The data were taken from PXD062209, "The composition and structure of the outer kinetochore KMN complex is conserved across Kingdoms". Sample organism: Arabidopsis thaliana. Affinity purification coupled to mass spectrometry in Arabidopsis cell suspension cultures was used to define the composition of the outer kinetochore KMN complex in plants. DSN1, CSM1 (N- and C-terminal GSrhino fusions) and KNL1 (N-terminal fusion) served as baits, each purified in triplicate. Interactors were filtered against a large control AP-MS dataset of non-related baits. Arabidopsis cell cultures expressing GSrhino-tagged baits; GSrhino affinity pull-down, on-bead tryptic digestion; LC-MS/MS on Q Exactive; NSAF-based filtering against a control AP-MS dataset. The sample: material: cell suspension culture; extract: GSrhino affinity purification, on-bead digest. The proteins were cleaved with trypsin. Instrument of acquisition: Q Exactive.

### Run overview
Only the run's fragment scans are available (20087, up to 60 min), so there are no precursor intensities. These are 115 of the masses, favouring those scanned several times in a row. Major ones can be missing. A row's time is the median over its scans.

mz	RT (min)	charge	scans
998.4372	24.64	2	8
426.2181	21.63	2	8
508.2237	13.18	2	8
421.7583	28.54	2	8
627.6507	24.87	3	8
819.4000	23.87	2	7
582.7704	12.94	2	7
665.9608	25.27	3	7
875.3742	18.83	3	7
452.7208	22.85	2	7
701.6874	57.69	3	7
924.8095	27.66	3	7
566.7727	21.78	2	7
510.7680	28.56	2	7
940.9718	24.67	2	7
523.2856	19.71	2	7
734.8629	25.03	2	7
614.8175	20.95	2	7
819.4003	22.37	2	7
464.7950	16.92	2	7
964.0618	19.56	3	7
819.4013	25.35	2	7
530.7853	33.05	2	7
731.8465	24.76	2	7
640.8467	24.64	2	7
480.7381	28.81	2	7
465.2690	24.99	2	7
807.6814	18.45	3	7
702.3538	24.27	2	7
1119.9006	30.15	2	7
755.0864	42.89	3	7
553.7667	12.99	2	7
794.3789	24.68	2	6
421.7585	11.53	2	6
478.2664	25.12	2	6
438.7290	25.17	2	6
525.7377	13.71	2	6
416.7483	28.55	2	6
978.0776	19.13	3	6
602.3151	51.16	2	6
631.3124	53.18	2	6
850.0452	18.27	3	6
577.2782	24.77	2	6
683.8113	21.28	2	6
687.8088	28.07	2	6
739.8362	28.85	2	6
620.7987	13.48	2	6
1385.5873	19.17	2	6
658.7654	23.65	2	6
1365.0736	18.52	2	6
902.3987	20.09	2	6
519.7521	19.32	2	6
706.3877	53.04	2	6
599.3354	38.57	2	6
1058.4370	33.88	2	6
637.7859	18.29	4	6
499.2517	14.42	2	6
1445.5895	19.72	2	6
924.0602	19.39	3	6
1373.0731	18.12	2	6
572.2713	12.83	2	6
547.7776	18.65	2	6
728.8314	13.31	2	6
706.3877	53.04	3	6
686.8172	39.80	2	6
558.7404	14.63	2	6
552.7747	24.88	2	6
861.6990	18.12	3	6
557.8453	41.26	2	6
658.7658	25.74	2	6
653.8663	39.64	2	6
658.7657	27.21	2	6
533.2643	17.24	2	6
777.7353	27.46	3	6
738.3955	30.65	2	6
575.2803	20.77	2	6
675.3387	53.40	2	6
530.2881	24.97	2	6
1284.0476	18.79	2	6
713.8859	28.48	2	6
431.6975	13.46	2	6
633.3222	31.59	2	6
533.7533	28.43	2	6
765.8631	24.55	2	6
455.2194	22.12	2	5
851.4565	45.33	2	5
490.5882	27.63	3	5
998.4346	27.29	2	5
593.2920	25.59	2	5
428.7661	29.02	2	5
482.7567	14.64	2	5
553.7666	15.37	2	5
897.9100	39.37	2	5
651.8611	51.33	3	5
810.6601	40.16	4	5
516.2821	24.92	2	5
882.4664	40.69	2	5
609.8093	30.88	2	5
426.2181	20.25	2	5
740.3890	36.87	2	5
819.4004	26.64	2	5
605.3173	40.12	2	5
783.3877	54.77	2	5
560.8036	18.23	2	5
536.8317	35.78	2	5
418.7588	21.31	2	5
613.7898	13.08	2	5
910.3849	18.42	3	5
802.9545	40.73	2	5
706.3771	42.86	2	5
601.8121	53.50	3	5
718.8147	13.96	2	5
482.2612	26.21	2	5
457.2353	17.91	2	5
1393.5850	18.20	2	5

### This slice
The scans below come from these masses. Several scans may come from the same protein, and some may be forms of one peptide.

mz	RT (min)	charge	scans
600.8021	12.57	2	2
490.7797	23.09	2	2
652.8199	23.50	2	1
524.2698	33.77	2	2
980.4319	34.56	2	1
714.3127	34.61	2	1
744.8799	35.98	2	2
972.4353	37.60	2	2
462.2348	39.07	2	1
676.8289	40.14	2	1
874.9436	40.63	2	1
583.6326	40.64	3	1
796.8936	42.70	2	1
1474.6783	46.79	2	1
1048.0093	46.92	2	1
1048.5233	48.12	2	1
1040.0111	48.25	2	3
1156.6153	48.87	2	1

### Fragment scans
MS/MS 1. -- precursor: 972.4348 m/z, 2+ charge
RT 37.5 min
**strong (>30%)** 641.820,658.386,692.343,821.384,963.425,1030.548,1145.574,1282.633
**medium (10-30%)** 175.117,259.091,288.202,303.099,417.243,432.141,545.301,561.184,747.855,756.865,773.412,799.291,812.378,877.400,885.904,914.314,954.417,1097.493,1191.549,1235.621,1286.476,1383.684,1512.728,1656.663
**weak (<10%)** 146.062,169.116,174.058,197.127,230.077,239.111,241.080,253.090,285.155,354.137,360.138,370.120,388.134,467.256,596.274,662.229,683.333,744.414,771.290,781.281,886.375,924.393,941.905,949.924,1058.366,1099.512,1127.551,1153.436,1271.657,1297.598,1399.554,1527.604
First choice: [+42.0106]-MEEETHDGSLDLQEIR - firm
Annotated peaks:
963.425  precursor-H2O(2+)
1145.574  y10
1030.548  y9
641.820  y11(2+)
1282.633  y11
658.386  y5
692.343  y12(2+)
821.384  y14(2+)
914.314  b7
1383.684  y12
1286.476  b11
288.202  y2
756.865  y13(2+)
432.141  b3
773.412  y6
175.117  y1
259.091  internal EE
885.904  y15(2+)
561.184  b4
1656.663  b14
812.378  y14-H2O(2+)
303.099  b2
799.291  b6
1512.728  y13
877.400  y15-NH3(2+)
417.243  y3
747.855  y13-H2O(2+)
545.301  y4
662.229  b5
1058.366  b9
781.281  b6-H2O
771.290  a6
174.058  b1
388.134  internal EEE
1399.554  b12
1153.436  b10-H2O
683.333  y12-H2O(2+)
370.120  internal EEE-H2O
241.080  internal EE-H2O
354.137  internal THD
253.090  internal HD
146.062  a1
239.111  internal TH
360.138  internal EET

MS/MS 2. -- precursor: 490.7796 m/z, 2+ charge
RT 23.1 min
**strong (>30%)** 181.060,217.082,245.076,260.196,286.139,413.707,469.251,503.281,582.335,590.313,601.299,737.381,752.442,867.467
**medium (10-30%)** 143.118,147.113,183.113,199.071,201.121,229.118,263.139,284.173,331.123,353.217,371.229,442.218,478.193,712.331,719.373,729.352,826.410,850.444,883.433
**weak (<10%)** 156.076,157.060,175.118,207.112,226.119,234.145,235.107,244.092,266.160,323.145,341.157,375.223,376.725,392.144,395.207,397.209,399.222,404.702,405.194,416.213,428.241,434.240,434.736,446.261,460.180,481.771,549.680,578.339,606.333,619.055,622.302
First choice: LDGLLGQHK - firm
Annotated peaks:
582.335  y5
752.442  y7
469.251  y4
286.139  b3
867.467  y8
147.113  y1
284.173  y2
229.118  b2
371.229  a4
201.121  a2
850.444  y8-NH3
266.160  y2-H2O
399.222  b4
376.725  y7(2+)
481.771  precursor-H2O(2+)
434.240  y8(2+)
323.145  internal GQH
395.207  y3-NH3

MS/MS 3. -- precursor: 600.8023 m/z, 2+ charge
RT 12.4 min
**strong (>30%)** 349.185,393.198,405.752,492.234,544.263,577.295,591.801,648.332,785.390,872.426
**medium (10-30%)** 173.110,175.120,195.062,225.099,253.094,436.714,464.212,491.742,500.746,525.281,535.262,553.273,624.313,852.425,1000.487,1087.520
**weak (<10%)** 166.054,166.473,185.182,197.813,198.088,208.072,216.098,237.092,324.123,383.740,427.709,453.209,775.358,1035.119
First choice: LSQSHALDSSR - firm
Annotated peaks:
544.263  y10(2+)
648.332  y6
872.426  y8
591.801  precursor-H2O(2+)
785.390  y7
577.295  y5
492.234  y9-NH3(2+)
349.185  y3
393.198  y7(2+)
436.714  y8(2+)
491.742  y9-H2O(2+)
535.262  b5-H2O
464.212  y4
500.746  y9(2+)
553.273  b5
624.313  b6
852.425  b8
525.281  a5
1000.487  y9
175.120  y1
225.099  internal SH
1087.520  y10
216.098  internal SQ
427.709  y8-H2O(2+)
198.088  internal SQ-H2O

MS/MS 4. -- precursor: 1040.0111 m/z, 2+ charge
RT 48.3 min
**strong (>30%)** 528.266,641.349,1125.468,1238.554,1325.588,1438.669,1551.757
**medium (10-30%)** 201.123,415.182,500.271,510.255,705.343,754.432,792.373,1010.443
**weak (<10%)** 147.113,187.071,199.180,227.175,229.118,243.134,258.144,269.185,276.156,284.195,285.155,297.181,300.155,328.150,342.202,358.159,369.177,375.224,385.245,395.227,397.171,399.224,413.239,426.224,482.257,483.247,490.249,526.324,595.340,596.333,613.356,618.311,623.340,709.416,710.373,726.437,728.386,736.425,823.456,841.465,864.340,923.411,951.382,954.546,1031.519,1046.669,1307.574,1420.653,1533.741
First choice: DLEGLLLSLDSMSSQDVEK - firm
Annotated peaks:
1325.588  y12
1438.669  y13
1125.468  y10
1551.757  y14
528.266  b5
1238.554  y11
641.349  b6
415.182  b4
1010.443  y9
792.373  y7
500.271  a5
754.432  b7
201.123  a2
510.255  b5-H2O
705.343  y6
623.340  b6-H2O
923.411  y8
613.356  a6
229.118  b2
490.249  y4
823.456  b8-H2O
300.155  internal LEG
1420.653  y13-H2O
397.171  b4-H2O
413.239  internal LEGL
1307.574  y12-H2O
358.159  b3
1533.741  y14-H2O
258.144  y2-H2O
841.465  b8
726.437  a7
284.195  internal GLL
276.156  y2
187.071  internal EG
736.425  b7-H2O
618.311  y5
243.134  internal LE
375.224  y3
147.113  y1
199.180  internal LL-CO
227.175  internal LL
954.546  b9

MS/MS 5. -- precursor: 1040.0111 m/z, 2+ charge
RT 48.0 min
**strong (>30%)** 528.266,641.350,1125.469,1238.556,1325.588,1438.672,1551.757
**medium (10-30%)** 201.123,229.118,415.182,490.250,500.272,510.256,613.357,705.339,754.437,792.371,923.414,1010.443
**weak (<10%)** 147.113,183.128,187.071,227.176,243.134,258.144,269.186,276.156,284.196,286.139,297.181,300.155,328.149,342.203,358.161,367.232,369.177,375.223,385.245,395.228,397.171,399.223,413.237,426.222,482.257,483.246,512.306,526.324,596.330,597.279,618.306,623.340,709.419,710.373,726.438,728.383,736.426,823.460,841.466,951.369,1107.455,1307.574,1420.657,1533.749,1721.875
Same precursor as scan 4 and at about the same time. Shared peaks include scan 4's y7, y8, y9, y10, y11, y12, y13 and y14.
First choice: DLEGLLLSLDSMSSQDVEK - firm
Annotated peaks:
1325.588  y12
1438.672  y13
1125.469  y10
1551.757  y14
528.266  b5
1238.556  y11
641.350  b6
415.182  b4
1010.443  y9
792.371  y7
500.272  a5
754.437  b7
705.339  y6
201.123  a2
510.256  b5-H2O
613.357  a6
229.118  b2
490.250  y4
923.414  y8
623.340  b6-H2O
300.155  internal LEG
823.460  b8-H2O
1307.574  y12-H2O
413.237  internal LEGL
397.171  b4-H2O
358.161  b3
276.156  y2
841.466  b8
1721.875  y16
1420.657  y13-H2O
375.223  y3
284.196  internal GLL
1533.749  y14-H2O
726.438  a7
258.144  y2-H2O
618.306  y5
1107.455  y10-H2O
187.071  internal EG
736.426  b7-H2O
147.113  y1
243.134  internal LE
227.176  internal LL

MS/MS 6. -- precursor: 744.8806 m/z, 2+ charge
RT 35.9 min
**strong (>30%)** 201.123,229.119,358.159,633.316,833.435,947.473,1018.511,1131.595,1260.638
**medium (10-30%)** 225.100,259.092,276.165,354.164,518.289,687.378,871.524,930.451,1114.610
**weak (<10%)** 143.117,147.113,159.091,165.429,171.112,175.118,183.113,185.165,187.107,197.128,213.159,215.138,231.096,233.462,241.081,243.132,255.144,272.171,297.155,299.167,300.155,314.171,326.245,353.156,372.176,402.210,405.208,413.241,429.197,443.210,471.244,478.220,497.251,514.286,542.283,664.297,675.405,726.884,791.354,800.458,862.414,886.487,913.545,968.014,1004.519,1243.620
First choice: VEELANSLDLETR - firm
Annotated peaks:
1018.511  y9
947.473  y8
229.119  b2
358.159  b3
1260.638  y11
1131.595  y10
201.123  a2
833.435  y7
633.316  y5
518.289  y4
276.165  y2
930.451  y8-NH3
259.092  internal EE
354.164  internal EEL-H2O
471.244  b4
405.208  y3
372.176  internal EEL
215.138  internal EL-CO
443.210  internal EELA
175.118  y1
1243.620  y11-NH3
243.132  internal EL
314.171  internal ELA
542.283  b5
241.081  internal EE-H2O
514.286  a5
231.096  internal ET

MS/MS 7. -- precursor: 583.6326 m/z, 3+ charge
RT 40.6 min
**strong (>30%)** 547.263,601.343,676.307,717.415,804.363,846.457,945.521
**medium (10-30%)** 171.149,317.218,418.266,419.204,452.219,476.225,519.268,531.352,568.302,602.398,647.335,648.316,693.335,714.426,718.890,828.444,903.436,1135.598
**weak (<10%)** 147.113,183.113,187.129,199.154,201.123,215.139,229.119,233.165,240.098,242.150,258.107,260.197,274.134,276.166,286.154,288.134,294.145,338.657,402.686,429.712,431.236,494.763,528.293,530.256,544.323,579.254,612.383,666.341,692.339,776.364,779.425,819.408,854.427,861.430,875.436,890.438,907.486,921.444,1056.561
First choice: RFDGAEQVEDALTGLK - firm
Annotated peaks:
804.363  b7
846.457  y8
547.263  b5
676.307  b6
717.415  y7
945.521  y9
418.266  y4
903.436  b8
476.225  b4
828.444  y8-H2O
531.352  y5
317.218  y3
519.268  a5
452.219  b8(2+)
419.204  b3
776.364  a7
338.657  b6(2+)
240.098  internal EQ-H2O
528.293  y10-H2O(2+)
875.436  a8
147.113  y1
1056.561  y10-NH3
402.686  b7(2+)
201.123  y4-NH3(2+)
274.134  b5(2+)
260.197  y2
229.119  internal VE
215.139  internal LT
258.107  internal EQ
Probably co-isolated: GEHPASLQTLLGIQQR, 3+, precursor 583.32. Ions: y3 431.236, y4 544.323, b6 579.254, y5 601.343, b7 692.339, y6 714.426, b9 921.444

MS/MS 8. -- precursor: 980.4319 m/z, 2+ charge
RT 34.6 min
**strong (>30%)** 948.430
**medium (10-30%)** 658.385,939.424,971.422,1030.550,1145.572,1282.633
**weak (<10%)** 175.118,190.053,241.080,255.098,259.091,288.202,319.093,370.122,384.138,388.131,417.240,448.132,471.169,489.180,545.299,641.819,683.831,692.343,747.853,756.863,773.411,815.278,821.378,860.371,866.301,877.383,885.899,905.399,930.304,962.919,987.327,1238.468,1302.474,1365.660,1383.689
Compared with scan 1, this peptide measures about 15.99 Da heavier. Shared peaks include scan 1's y10, y11, y11(2+), y12, y12(2+), y13(2+), y14(2+) and y15(2+). Shifted by that mass: that scan's b1 to 190.053, b2 to 319.093, b3 to 448.132, b6 to 815.278, b7 to 930.304.
First choice: [+42.0106]-M[+15.9949]EEETHDGSLDLQEIR - firm
Annotated peaks:
948.430  precursor-CH4SO(2+)
971.422  precursor-H2O(2+)
1145.572  y10
1030.550  y9
1282.633  y11
658.385  y5
641.819  y11(2+)
692.343  y12(2+)
1383.689  y12
288.202  y2
175.118  y1
930.304  b7
821.378  y14(2+)
773.411  y6
1302.474  b11
190.053  b1
1238.468  b11-CH4SO
259.091  internal EE
388.131  internal EEE
756.863  y13(2+)
545.299  y4
885.899  y15(2+)
448.132  b3
747.853  y13-H2O(2+)
319.093  b2
417.240  y3
255.098  b2-CH4SO
815.278  b6
384.138  b3-CH4SO
683.831  y12-NH3(2+)
241.080  internal EE-H2O
877.383  y15-NH3(2+)
987.327  b8
1365.660  y12-H2O
370.122  internal EEE-H2O
489.180  internal EEET

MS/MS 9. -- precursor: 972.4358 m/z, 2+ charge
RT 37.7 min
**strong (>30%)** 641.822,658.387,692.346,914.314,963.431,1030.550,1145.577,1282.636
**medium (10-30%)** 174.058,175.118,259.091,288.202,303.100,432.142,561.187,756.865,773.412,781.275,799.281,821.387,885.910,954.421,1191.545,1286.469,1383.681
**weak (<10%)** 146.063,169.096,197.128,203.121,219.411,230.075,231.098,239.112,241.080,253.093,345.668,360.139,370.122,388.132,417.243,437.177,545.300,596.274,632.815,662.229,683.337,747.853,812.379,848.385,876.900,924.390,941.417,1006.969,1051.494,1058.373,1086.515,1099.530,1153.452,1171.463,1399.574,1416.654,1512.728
The same precursor as scan 1 and at about the same time. Recurring here: that scan's y11, y11(2+), y12, y12(2+), y13, y13(2+), y14(2+) and y15(2+).
First choice: [+42.0106]-MEEETHDGSLDLQEIR - firm
Annotated peaks:
963.431  precursor-H2O(2+)
1145.577  y10
1030.550  y9
641.822  y11(2+)
692.346  y12(2+)
1282.636  y11
658.387  y5
914.314  b7
1286.469  b11
1383.681  y12
885.910  y15(2+)
288.202  y2
821.387  y14(2+)
432.142  b3
756.865  y13(2+)
259.091  internal EE
175.118  y1
773.412  y6
303.100  b2
561.187  b4
781.275  b6-H2O
174.058  b1
747.853  y13-H2O(2+)
417.243  y3
812.379  y14-H2O(2+)
876.900  y15-H2O(2+)
662.229  b5
545.300  y4
1058.373  b9
1512.728  y13
370.122  internal EEE-H2O
683.337  y12-H2O(2+)
388.132  internal EEE
241.080  internal EE-H2O
632.815  y11-H2O(2+)
1399.574  b12
253.093  internal HD
1171.463  b10
239.112  internal TH
1153.452  b10-H2O
360.139  internal EET
146.063  a1
231.098  internal ET

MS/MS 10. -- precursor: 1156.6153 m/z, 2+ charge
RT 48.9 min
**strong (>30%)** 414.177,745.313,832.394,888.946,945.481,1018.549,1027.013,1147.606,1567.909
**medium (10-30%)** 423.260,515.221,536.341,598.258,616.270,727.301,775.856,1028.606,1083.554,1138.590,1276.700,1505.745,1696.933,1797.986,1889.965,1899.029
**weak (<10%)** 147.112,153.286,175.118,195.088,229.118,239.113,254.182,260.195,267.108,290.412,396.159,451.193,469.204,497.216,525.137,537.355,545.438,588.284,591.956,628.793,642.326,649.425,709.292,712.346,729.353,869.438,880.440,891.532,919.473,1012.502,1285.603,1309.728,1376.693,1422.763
First choice: FEHTTEPSELIHELLIYLK - firm
Annotated peaks:
1567.909  y13
1018.549  y17(2+)
888.946  b15(2+)
1147.606  precursor-H2O(2+)
745.313  b6
945.481  b16(2+)
1027.013  b17(2+)
414.177  b3
832.394  b14(2+)
727.301  b6-H2O
423.260  y3
1797.986  y15
1696.933  y14
775.856  b13(2+)
515.221  b4
1899.029  y16
1083.554  b18(2+)
1889.965  b16
616.270  b5
1028.606  y8
598.258  b5-H2O
536.341  y4
260.195  y2
649.425  y5
239.113  internal HT
497.216  b4-H2O
469.204  internal EHTT
396.159  b3-H2O
147.112  y1
267.108  internal EH

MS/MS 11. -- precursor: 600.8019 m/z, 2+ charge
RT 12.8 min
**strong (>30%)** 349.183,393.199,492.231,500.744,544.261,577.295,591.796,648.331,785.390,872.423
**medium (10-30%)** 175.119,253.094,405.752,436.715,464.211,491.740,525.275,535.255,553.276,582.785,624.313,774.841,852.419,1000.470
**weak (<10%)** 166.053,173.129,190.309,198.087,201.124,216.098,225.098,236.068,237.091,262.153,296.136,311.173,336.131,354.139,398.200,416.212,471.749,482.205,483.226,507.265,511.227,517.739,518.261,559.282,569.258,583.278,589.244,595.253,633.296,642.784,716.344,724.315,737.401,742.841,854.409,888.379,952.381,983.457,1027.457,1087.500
Same precursor as scan 3 and at about the same time. The peaks in common include that scan's y5, y6, y7, y7(2+), y8, y8(2+), y9(2+) and y10(2+).
First choice: LSQSHALDSSR - firm
Annotated peaks:
544.261  y10(2+)
648.331  y6
872.423  y8
591.796  precursor-H2O(2+)
785.390  y7
349.183  y3
577.295  y5
393.199  y7(2+)
492.231  y9-NH3(2+)
500.744  y9(2+)
436.715  y8(2+)
464.211  y4
491.740  y9-H2O(2+)
852.419  b8
624.313  b6
525.275  a5
553.276  b5
175.119  y1
225.098  internal SH
216.098  internal SQ
173.129  a2
311.173  b3-H2O
198.087  internal SQ-H2O
737.401  b7
559.282  y5-H2O
854.409  y8-H2O
201.124  b2
983.457  y9-NH3
416.212  b4
296.136  internal SHA
262.153  y2
398.200  b4-H2O

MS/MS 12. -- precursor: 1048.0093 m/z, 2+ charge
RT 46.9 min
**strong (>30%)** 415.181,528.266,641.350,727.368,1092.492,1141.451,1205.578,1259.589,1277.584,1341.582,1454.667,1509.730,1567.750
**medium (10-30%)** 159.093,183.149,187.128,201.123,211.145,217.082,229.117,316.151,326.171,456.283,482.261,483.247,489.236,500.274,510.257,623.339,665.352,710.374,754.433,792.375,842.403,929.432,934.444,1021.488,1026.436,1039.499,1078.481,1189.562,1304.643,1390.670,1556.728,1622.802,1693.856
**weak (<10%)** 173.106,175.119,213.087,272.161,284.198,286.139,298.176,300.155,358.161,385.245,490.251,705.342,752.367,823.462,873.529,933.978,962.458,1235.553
Relative to scan 4, this peptide measures about 16.00 Da heavier. Shared peaks include that scan's b3, b4, b5, b6, b7, y4, y6 and y7. Moved by the same mass: scan 4's y9 to 1026.436, y12 to 1341.582, y13 to 1454.667, y14 to 1567.750.
First choice: DLEGLLLSLDSM[+15.9949]SSQDVEK - firm
Annotated peaks:
1341.582  y12
1454.667  y13
528.266  b5
641.350  b6
415.181  b4
1567.750  y14
1277.584  y12-CH4SO
500.274  a5
1390.670  b13
1026.436  y9
201.123  a2
229.117  b2
754.433  b7
510.257  b5-H2O
792.375  y7
623.339  b6-H2O
316.151  internal SLD
1039.499  precursor-NH3(2+)
705.342  y6
284.198  internal GLL
300.155  internal LEG
358.161  b3
823.462  b8-H2O
490.251  y4

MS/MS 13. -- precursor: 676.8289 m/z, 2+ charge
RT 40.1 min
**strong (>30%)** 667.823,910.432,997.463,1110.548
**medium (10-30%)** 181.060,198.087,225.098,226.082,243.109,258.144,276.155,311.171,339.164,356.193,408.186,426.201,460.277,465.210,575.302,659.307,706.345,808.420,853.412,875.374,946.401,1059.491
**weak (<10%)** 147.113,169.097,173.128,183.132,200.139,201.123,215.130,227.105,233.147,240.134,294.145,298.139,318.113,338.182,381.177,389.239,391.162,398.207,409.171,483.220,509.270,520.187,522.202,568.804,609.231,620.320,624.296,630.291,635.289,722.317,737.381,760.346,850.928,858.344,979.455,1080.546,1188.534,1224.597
First choice: QNLSGFMDAIEK - firm
Annotated peaks:
667.823  precursor-H2O(2+)
997.463  y9
910.432  y8
1110.548  y10
243.109  b2
706.345  y6
853.412  y7
460.277  y4
276.155  y2
339.164  b3-NH3
575.302  y5
225.098  b2-H2O
226.082  b2-NH3
946.401  b9-H2O
258.144  y2-H2O
875.374  b8-H2O
356.193  b3
426.201  b4-NH3
1059.491  b10-H2O
389.239  y3
1224.597  y11
147.113  y1
338.182  b3-H2O
1188.534  b11-H2O
630.291  b6-NH3
173.128  internal LS-CO
979.455  y9-H2O
483.220  b5-NH3
318.113  internal MDA
201.123  internal LS
760.346  b7-H2O

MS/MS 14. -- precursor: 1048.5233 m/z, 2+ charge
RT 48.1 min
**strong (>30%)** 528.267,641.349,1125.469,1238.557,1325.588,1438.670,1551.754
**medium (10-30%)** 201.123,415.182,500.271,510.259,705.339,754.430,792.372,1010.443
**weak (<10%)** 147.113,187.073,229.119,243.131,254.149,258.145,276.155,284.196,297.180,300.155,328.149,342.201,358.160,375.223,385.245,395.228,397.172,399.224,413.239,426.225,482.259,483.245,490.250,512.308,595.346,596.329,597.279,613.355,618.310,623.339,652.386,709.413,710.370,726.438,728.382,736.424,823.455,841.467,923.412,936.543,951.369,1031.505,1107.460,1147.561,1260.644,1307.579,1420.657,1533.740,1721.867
First choice: DLEGLLLSLDSM[+15.9949]SSQDVEK with an M+1 precursor - good
Annotated peaks:
641.349  b6
528.267  b5
415.182  b4
792.372  y7
500.271  a5
754.430  b7
705.339  y6
510.259  b5-H2O
201.123  a2
823.455  b8-H2O
623.339  b6-H2O
613.355  a6
229.119  b2
490.250  y4
841.467  b8
300.155  internal LEG
397.172  b4-H2O
276.155  y2
726.438  a7
358.160  b3
413.239  internal LEGL
618.310  y5
375.223  y3
736.424  b7-H2O
936.543  b9-H2O
284.196  internal GLL
258.145  y2-H2O
147.113  y1

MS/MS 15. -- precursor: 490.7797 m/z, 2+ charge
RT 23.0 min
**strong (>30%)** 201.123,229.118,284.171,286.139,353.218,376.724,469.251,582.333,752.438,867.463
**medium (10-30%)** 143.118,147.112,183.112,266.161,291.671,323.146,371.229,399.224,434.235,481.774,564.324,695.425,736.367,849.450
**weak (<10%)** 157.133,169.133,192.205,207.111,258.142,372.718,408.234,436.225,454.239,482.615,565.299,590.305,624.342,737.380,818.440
The same precursor as scan 2 and at about the same time. Recurring here: scan 2's y1, y2, y4, y5, y7, y7(2+), y8 and y8(2+).
First choice: LDGLLGQHK - firm
Annotated peaks:
582.333  y5
752.438  y7
867.463  y8
286.139  b3
469.251  y4
376.724  y7(2+)
284.171  y2
201.123  a2
229.118  b2
434.235  y8(2+)
371.229  a4
266.161  y2-H2O
399.224  b4
849.450  y8-H2O
481.774  precursor-H2O(2+)
695.425  y6
147.112  y1
291.671  y5(2+)
323.146  internal GQH
258.142  a3
436.225  internal LGQH

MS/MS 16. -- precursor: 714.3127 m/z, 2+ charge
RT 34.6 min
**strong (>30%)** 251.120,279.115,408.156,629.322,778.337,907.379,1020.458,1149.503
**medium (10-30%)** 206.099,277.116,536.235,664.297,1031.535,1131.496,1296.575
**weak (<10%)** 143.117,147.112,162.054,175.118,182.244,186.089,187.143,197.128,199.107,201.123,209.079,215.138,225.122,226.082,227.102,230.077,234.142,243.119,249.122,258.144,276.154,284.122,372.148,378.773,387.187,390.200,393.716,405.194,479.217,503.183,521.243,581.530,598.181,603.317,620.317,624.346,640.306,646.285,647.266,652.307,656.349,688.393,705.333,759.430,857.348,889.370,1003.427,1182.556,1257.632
First choice: MFELENQMEEK - firm
Annotated peaks:
251.120  a2
1149.503  y9
1020.458  y8
907.379  y7
778.337  y6
279.115  b2
408.156  b3
1131.496  y9-H2O
277.116  internal FE
1296.575  y10
536.235  y4
664.297  y5
276.154  y2
387.187  y3-H2O
405.194  y3
258.144  y2-H2O
647.266  y5-NH3
249.122  internal FE-CO
390.200  internal FEL
521.243  b4
889.370  y7-H2O
147.112  y1
1003.427  y8-NH3
646.285  y5-H2O
372.148  internal ENQ

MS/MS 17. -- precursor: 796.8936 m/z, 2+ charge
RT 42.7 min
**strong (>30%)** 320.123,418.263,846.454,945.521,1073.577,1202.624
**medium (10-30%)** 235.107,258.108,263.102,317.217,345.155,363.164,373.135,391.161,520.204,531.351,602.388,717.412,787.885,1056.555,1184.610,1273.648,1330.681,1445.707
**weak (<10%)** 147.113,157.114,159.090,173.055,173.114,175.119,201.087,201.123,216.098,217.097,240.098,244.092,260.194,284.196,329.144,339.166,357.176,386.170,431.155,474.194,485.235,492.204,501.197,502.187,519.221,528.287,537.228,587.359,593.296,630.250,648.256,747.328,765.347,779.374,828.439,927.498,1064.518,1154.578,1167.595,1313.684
Relative to scan 7, this peptide measures about 156.10 Da lighter. Recurring here: scan 7's y1, y2, y3, y4, y5, y7, y8 and y9. Moved by the same mass: scan 7's b3 to 263.102 (b2 here), b4 to 320.123 (b3 here), b5 to 391.161 (b4 here), b6 to 520.204 (b5 here), b7 to 648.256 (b6 here).
First choice: FDGAEQVEDALTGLK - firm
Annotated peaks:
846.454  y8
945.521  y9
1073.577  y10
1202.624  y11
320.123  b3
418.263  y4
717.412  y7
1056.555  y10-NH3
1330.681  y13
602.388  y6
263.102  b2
363.164  a4
317.217  y3
391.161  b4
258.108  internal EQ
1184.610  y11-H2O
787.885  precursor-H2O(2+)
235.107  a2
373.135  internal DGAE
520.204  b5
1273.648  y12
1445.707  y14
531.351  y5
502.187  b5-H2O
648.256  b6
244.092  internal DGA
828.439  y8-H2O
747.328  b7
147.113  y1
240.098  internal EQ-H2O
630.250  b6-H2O
201.087  internal AE
173.055  internal DG
492.204  a5
528.287  y10-H2O(2+)
593.296  y11-NH3(2+)
329.144  internal AEQ
357.176  internal EQV
260.194  y2
339.166  internal EQV-H2O

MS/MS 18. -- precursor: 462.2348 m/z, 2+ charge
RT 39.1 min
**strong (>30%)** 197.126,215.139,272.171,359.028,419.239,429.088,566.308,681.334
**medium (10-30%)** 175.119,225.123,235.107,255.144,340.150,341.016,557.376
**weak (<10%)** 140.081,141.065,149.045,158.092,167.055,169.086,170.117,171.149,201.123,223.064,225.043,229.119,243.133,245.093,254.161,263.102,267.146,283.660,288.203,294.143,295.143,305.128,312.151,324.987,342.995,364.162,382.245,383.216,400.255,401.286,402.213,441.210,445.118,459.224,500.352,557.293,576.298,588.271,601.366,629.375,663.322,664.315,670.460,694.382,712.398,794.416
First choice: ELDFFPR - firm
Annotated peaks:
681.334  y5
419.239  y3
566.308  y4
272.171  y2
215.139  a2
175.119  y1
255.144  y2-NH3
235.107  internal DF-CO
340.150  b3-H2O
225.123  b2-H2O
402.213  y3-NH3
794.416  y6
663.322  y5-H2O
263.102  internal DF
267.146  internal FF-CO
243.133  b2
254.161  y2-H2O
158.092  y1-NH3
295.143  internal FF
229.119  internal LD
283.660  y4(2+)
201.123  internal LD-CO

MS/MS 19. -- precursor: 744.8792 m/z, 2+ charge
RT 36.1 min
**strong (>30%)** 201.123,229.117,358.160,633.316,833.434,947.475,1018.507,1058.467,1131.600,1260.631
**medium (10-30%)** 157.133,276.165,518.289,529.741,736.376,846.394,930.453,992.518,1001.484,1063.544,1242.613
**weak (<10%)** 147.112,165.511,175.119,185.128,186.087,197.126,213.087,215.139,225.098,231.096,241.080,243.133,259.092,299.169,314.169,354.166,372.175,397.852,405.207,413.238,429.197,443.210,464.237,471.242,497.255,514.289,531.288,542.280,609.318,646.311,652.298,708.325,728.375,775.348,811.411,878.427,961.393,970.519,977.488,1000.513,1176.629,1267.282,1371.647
Same precursor as scan 6 and at about the same time. The peaks in common include scan 6's y3, y4, y5, y7, y8, y9, y10 and y11.
First choice: VEELANSLDLETR - firm
Annotated peaks:
1018.507  y9
947.475  y8
229.117  b2
358.160  b3
1260.631  y11
833.434  y7
201.123  a2
1131.600  y10
633.316  y5
518.289  y4
157.133  internal LA-CO
276.165  y2
1001.484  y9-NH3
930.453  y8-NH3
471.242  b4
405.207  y3
354.166  internal EEL-H2O
259.092  internal EE
215.139  internal EL-CO
372.175  internal EEL
185.128  internal LA
175.119  y1
243.133  internal EL
299.169  internal LAN
213.087  internal ET-H2O
443.210  internal EELA
542.280  b5
314.169  internal ELA
241.080  internal EE-H2O
231.096  internal ET
186.087  internal AN

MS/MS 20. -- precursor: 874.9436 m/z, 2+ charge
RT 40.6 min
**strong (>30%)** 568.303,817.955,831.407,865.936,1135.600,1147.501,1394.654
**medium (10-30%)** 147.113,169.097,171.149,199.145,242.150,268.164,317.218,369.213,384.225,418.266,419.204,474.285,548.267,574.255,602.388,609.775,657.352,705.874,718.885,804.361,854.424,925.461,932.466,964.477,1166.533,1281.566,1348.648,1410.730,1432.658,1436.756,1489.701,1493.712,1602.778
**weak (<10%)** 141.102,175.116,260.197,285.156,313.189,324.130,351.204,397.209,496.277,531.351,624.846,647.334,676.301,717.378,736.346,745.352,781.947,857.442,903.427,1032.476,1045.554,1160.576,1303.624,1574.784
Same neutral mass as scan 7, at another charge and at about the same time. Recurring here: that scan's b6, b7, b8, y1, y2, y3, y4 and y5.
First choice: RFDGAEQVEDALTGLK - firm
Annotated peaks:
865.936  precursor-H2O(2+)
1147.501  b10
419.204  b3
1489.701  b14
418.266  y4
1602.778  b15
602.388  y6
574.255  b10(2+)
317.218  y3
609.775  b11(2+)
1432.658  b13
147.113  y1
804.361  b7
1032.476  b9
903.427  b8
736.346  b14-H2O(2+)
676.301  b6
260.197  y2
1574.784  y15-H2O
531.351  y5
745.352  b14(2+)

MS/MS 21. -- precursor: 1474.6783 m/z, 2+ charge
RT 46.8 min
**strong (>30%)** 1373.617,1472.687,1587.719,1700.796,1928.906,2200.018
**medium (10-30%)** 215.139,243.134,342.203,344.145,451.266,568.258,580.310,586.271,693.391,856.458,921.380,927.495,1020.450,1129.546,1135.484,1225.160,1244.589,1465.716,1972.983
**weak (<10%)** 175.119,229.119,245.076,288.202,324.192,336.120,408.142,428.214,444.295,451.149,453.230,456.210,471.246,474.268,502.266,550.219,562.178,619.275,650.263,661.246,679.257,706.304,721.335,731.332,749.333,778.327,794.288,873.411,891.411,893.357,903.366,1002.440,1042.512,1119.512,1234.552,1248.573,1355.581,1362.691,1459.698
First choice: EIVEDYGDVDLLDVEDSDAYLEYLR - firm
Annotated peaks:
1587.719  y13
1928.906  y16
1700.796  y14
1373.617  y11
2200.018  y19
1472.687  y12
1244.589  y10
1129.546  y9
927.495  y7
580.310  y4
451.266  y3
693.391  y5
344.145  internal VED
1020.450  b9
856.458  y6
921.380  b8
243.134  b2
1135.484  b10
586.271  b5
568.258  b5-H2O
215.139  a2
342.203  b3
175.119  y1
1248.573  b11
324.192  b3-H2O
749.333  b6
288.202  y2
731.332  b6-H2O
471.246  b4
1002.440  b9-H2O
1042.512  y8
903.366  b8-H2O
451.149  internal DYGD
229.119  internal VE
336.120  internal DYG
721.335  a6
453.230  b4-H2O
245.076  internal ED
408.142  internal EDY

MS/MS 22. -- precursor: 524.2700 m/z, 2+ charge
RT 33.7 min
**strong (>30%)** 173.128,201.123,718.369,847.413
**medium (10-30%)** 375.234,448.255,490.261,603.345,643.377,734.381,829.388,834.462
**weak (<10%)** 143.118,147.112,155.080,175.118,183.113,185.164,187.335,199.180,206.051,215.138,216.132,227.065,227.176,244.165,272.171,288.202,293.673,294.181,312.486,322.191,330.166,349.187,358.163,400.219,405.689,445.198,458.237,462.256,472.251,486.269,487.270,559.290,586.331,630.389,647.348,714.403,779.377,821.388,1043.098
First choice: SLEDLDSLR - firm
Annotated peaks:
173.128  a2
847.413  y7
718.369  y6
201.123  b2
603.345  y5
375.234  y3
490.261  y4
175.118  y1
472.251  y4-H2O
288.202  y2
330.166  b3
183.113  b2-H2O

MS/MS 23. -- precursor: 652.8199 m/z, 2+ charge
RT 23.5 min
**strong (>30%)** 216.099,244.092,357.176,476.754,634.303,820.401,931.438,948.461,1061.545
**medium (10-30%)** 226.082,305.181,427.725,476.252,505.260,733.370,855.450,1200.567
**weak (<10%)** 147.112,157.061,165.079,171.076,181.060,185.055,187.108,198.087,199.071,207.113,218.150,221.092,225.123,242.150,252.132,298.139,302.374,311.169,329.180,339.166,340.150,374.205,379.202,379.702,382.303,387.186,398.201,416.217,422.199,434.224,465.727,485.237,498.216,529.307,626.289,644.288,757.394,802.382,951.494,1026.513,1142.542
First choice: NELQSVEAESAK - firm
Annotated peaks:
820.401  y8
948.461  y9
244.092  b2
1061.545  y10
357.176  b3
634.303  y6
216.099  a2
931.438  y9-NH3
733.370  y7
226.082  b2-H2O
505.260  y5
305.181  y3
340.150  b3-NH3
465.727  y9-H2O(2+)
242.150  internal LQ
434.224  y4
339.166  b3-H2O
329.180  a3
147.112  y1
218.150  y2
485.237  b4
387.186  internal SVEA
416.217  y4-H2O
187.108  internal SV

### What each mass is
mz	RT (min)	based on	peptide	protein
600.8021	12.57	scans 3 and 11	LSQSHALDSSR	Uncharacterized protein (Q9LK20)
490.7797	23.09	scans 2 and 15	LDGLLGQHK	a variant or close relative of Uncharacterized protein (Q9LK20)
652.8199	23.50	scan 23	NELQSVEAESAK	Uncharacterized protein (Q9LK20)
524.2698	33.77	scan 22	SLEDLDSLR	Uncharacterized protein (Q9LK20)
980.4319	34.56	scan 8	[+42.0106]-M[+15.9949]EEETHDGSLDLQEIR	Uncharacterized protein (Q9LK20)
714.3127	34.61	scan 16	MFELENQMEEK	Uncharacterized protein (Q9LK20)
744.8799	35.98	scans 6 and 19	VEELANSLDLETR	a variant or close relative of Uncharacterized protein (Q9LK20)
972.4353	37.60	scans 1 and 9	[+42.0106]-MEEETHDGSLDLQEIR	Uncharacterized protein (Q9LK20)
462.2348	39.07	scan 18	ELDFFPR	a variant or close relative of Uncharacterized protein (Q9LK20)
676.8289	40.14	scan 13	QNLSGFMDAIEK	a variant or close relative of Uncharacterized protein (Q9LK20)
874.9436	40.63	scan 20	RFDGAEQVEDALTGLK	a variant or close relative of Uncharacterized protein (Q9LK20)
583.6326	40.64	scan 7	RFDGAEQVEDALTGLK	a variant or close relative of Uncharacterized protein (Q9LK20)
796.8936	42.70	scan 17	FDGAEQVEDALTGLK	a variant or close relative of Uncharacterized protein (Q9LK20)
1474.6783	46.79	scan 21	EIVEDYGDVDLLDVEDSDAYLEYLR	a variant or close relative of Uncharacterized protein (Q9LK20)
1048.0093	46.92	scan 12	DLEGLLLSLDSM[+15.9949]SSQDVEK	Uncharacterized protein (Q9LK20)
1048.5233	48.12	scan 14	DLEGLLLSLDSM[+15.9949]SSQDVEK with an M+1 precursor	Uncharacterized protein (Q9LK20)
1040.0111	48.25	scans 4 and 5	DLEGLLLSLDSMSSQDVEK	Uncharacterized protein (Q9LK20)
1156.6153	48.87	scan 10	FEHTTEPSELIHELLIYLK	a variant or close relative of Uncharacterized protein (Q9LK20)

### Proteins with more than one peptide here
- Scans 1, 2, 3, 4, 5, 6, 7, 8, 9, 10, 11, 12, 13, 14, 15, 16, 17, 18, 19, 20, 21, 22 and 23: 14 peptides of Uncharacterized protein (Q9LK20) or of its close relatives.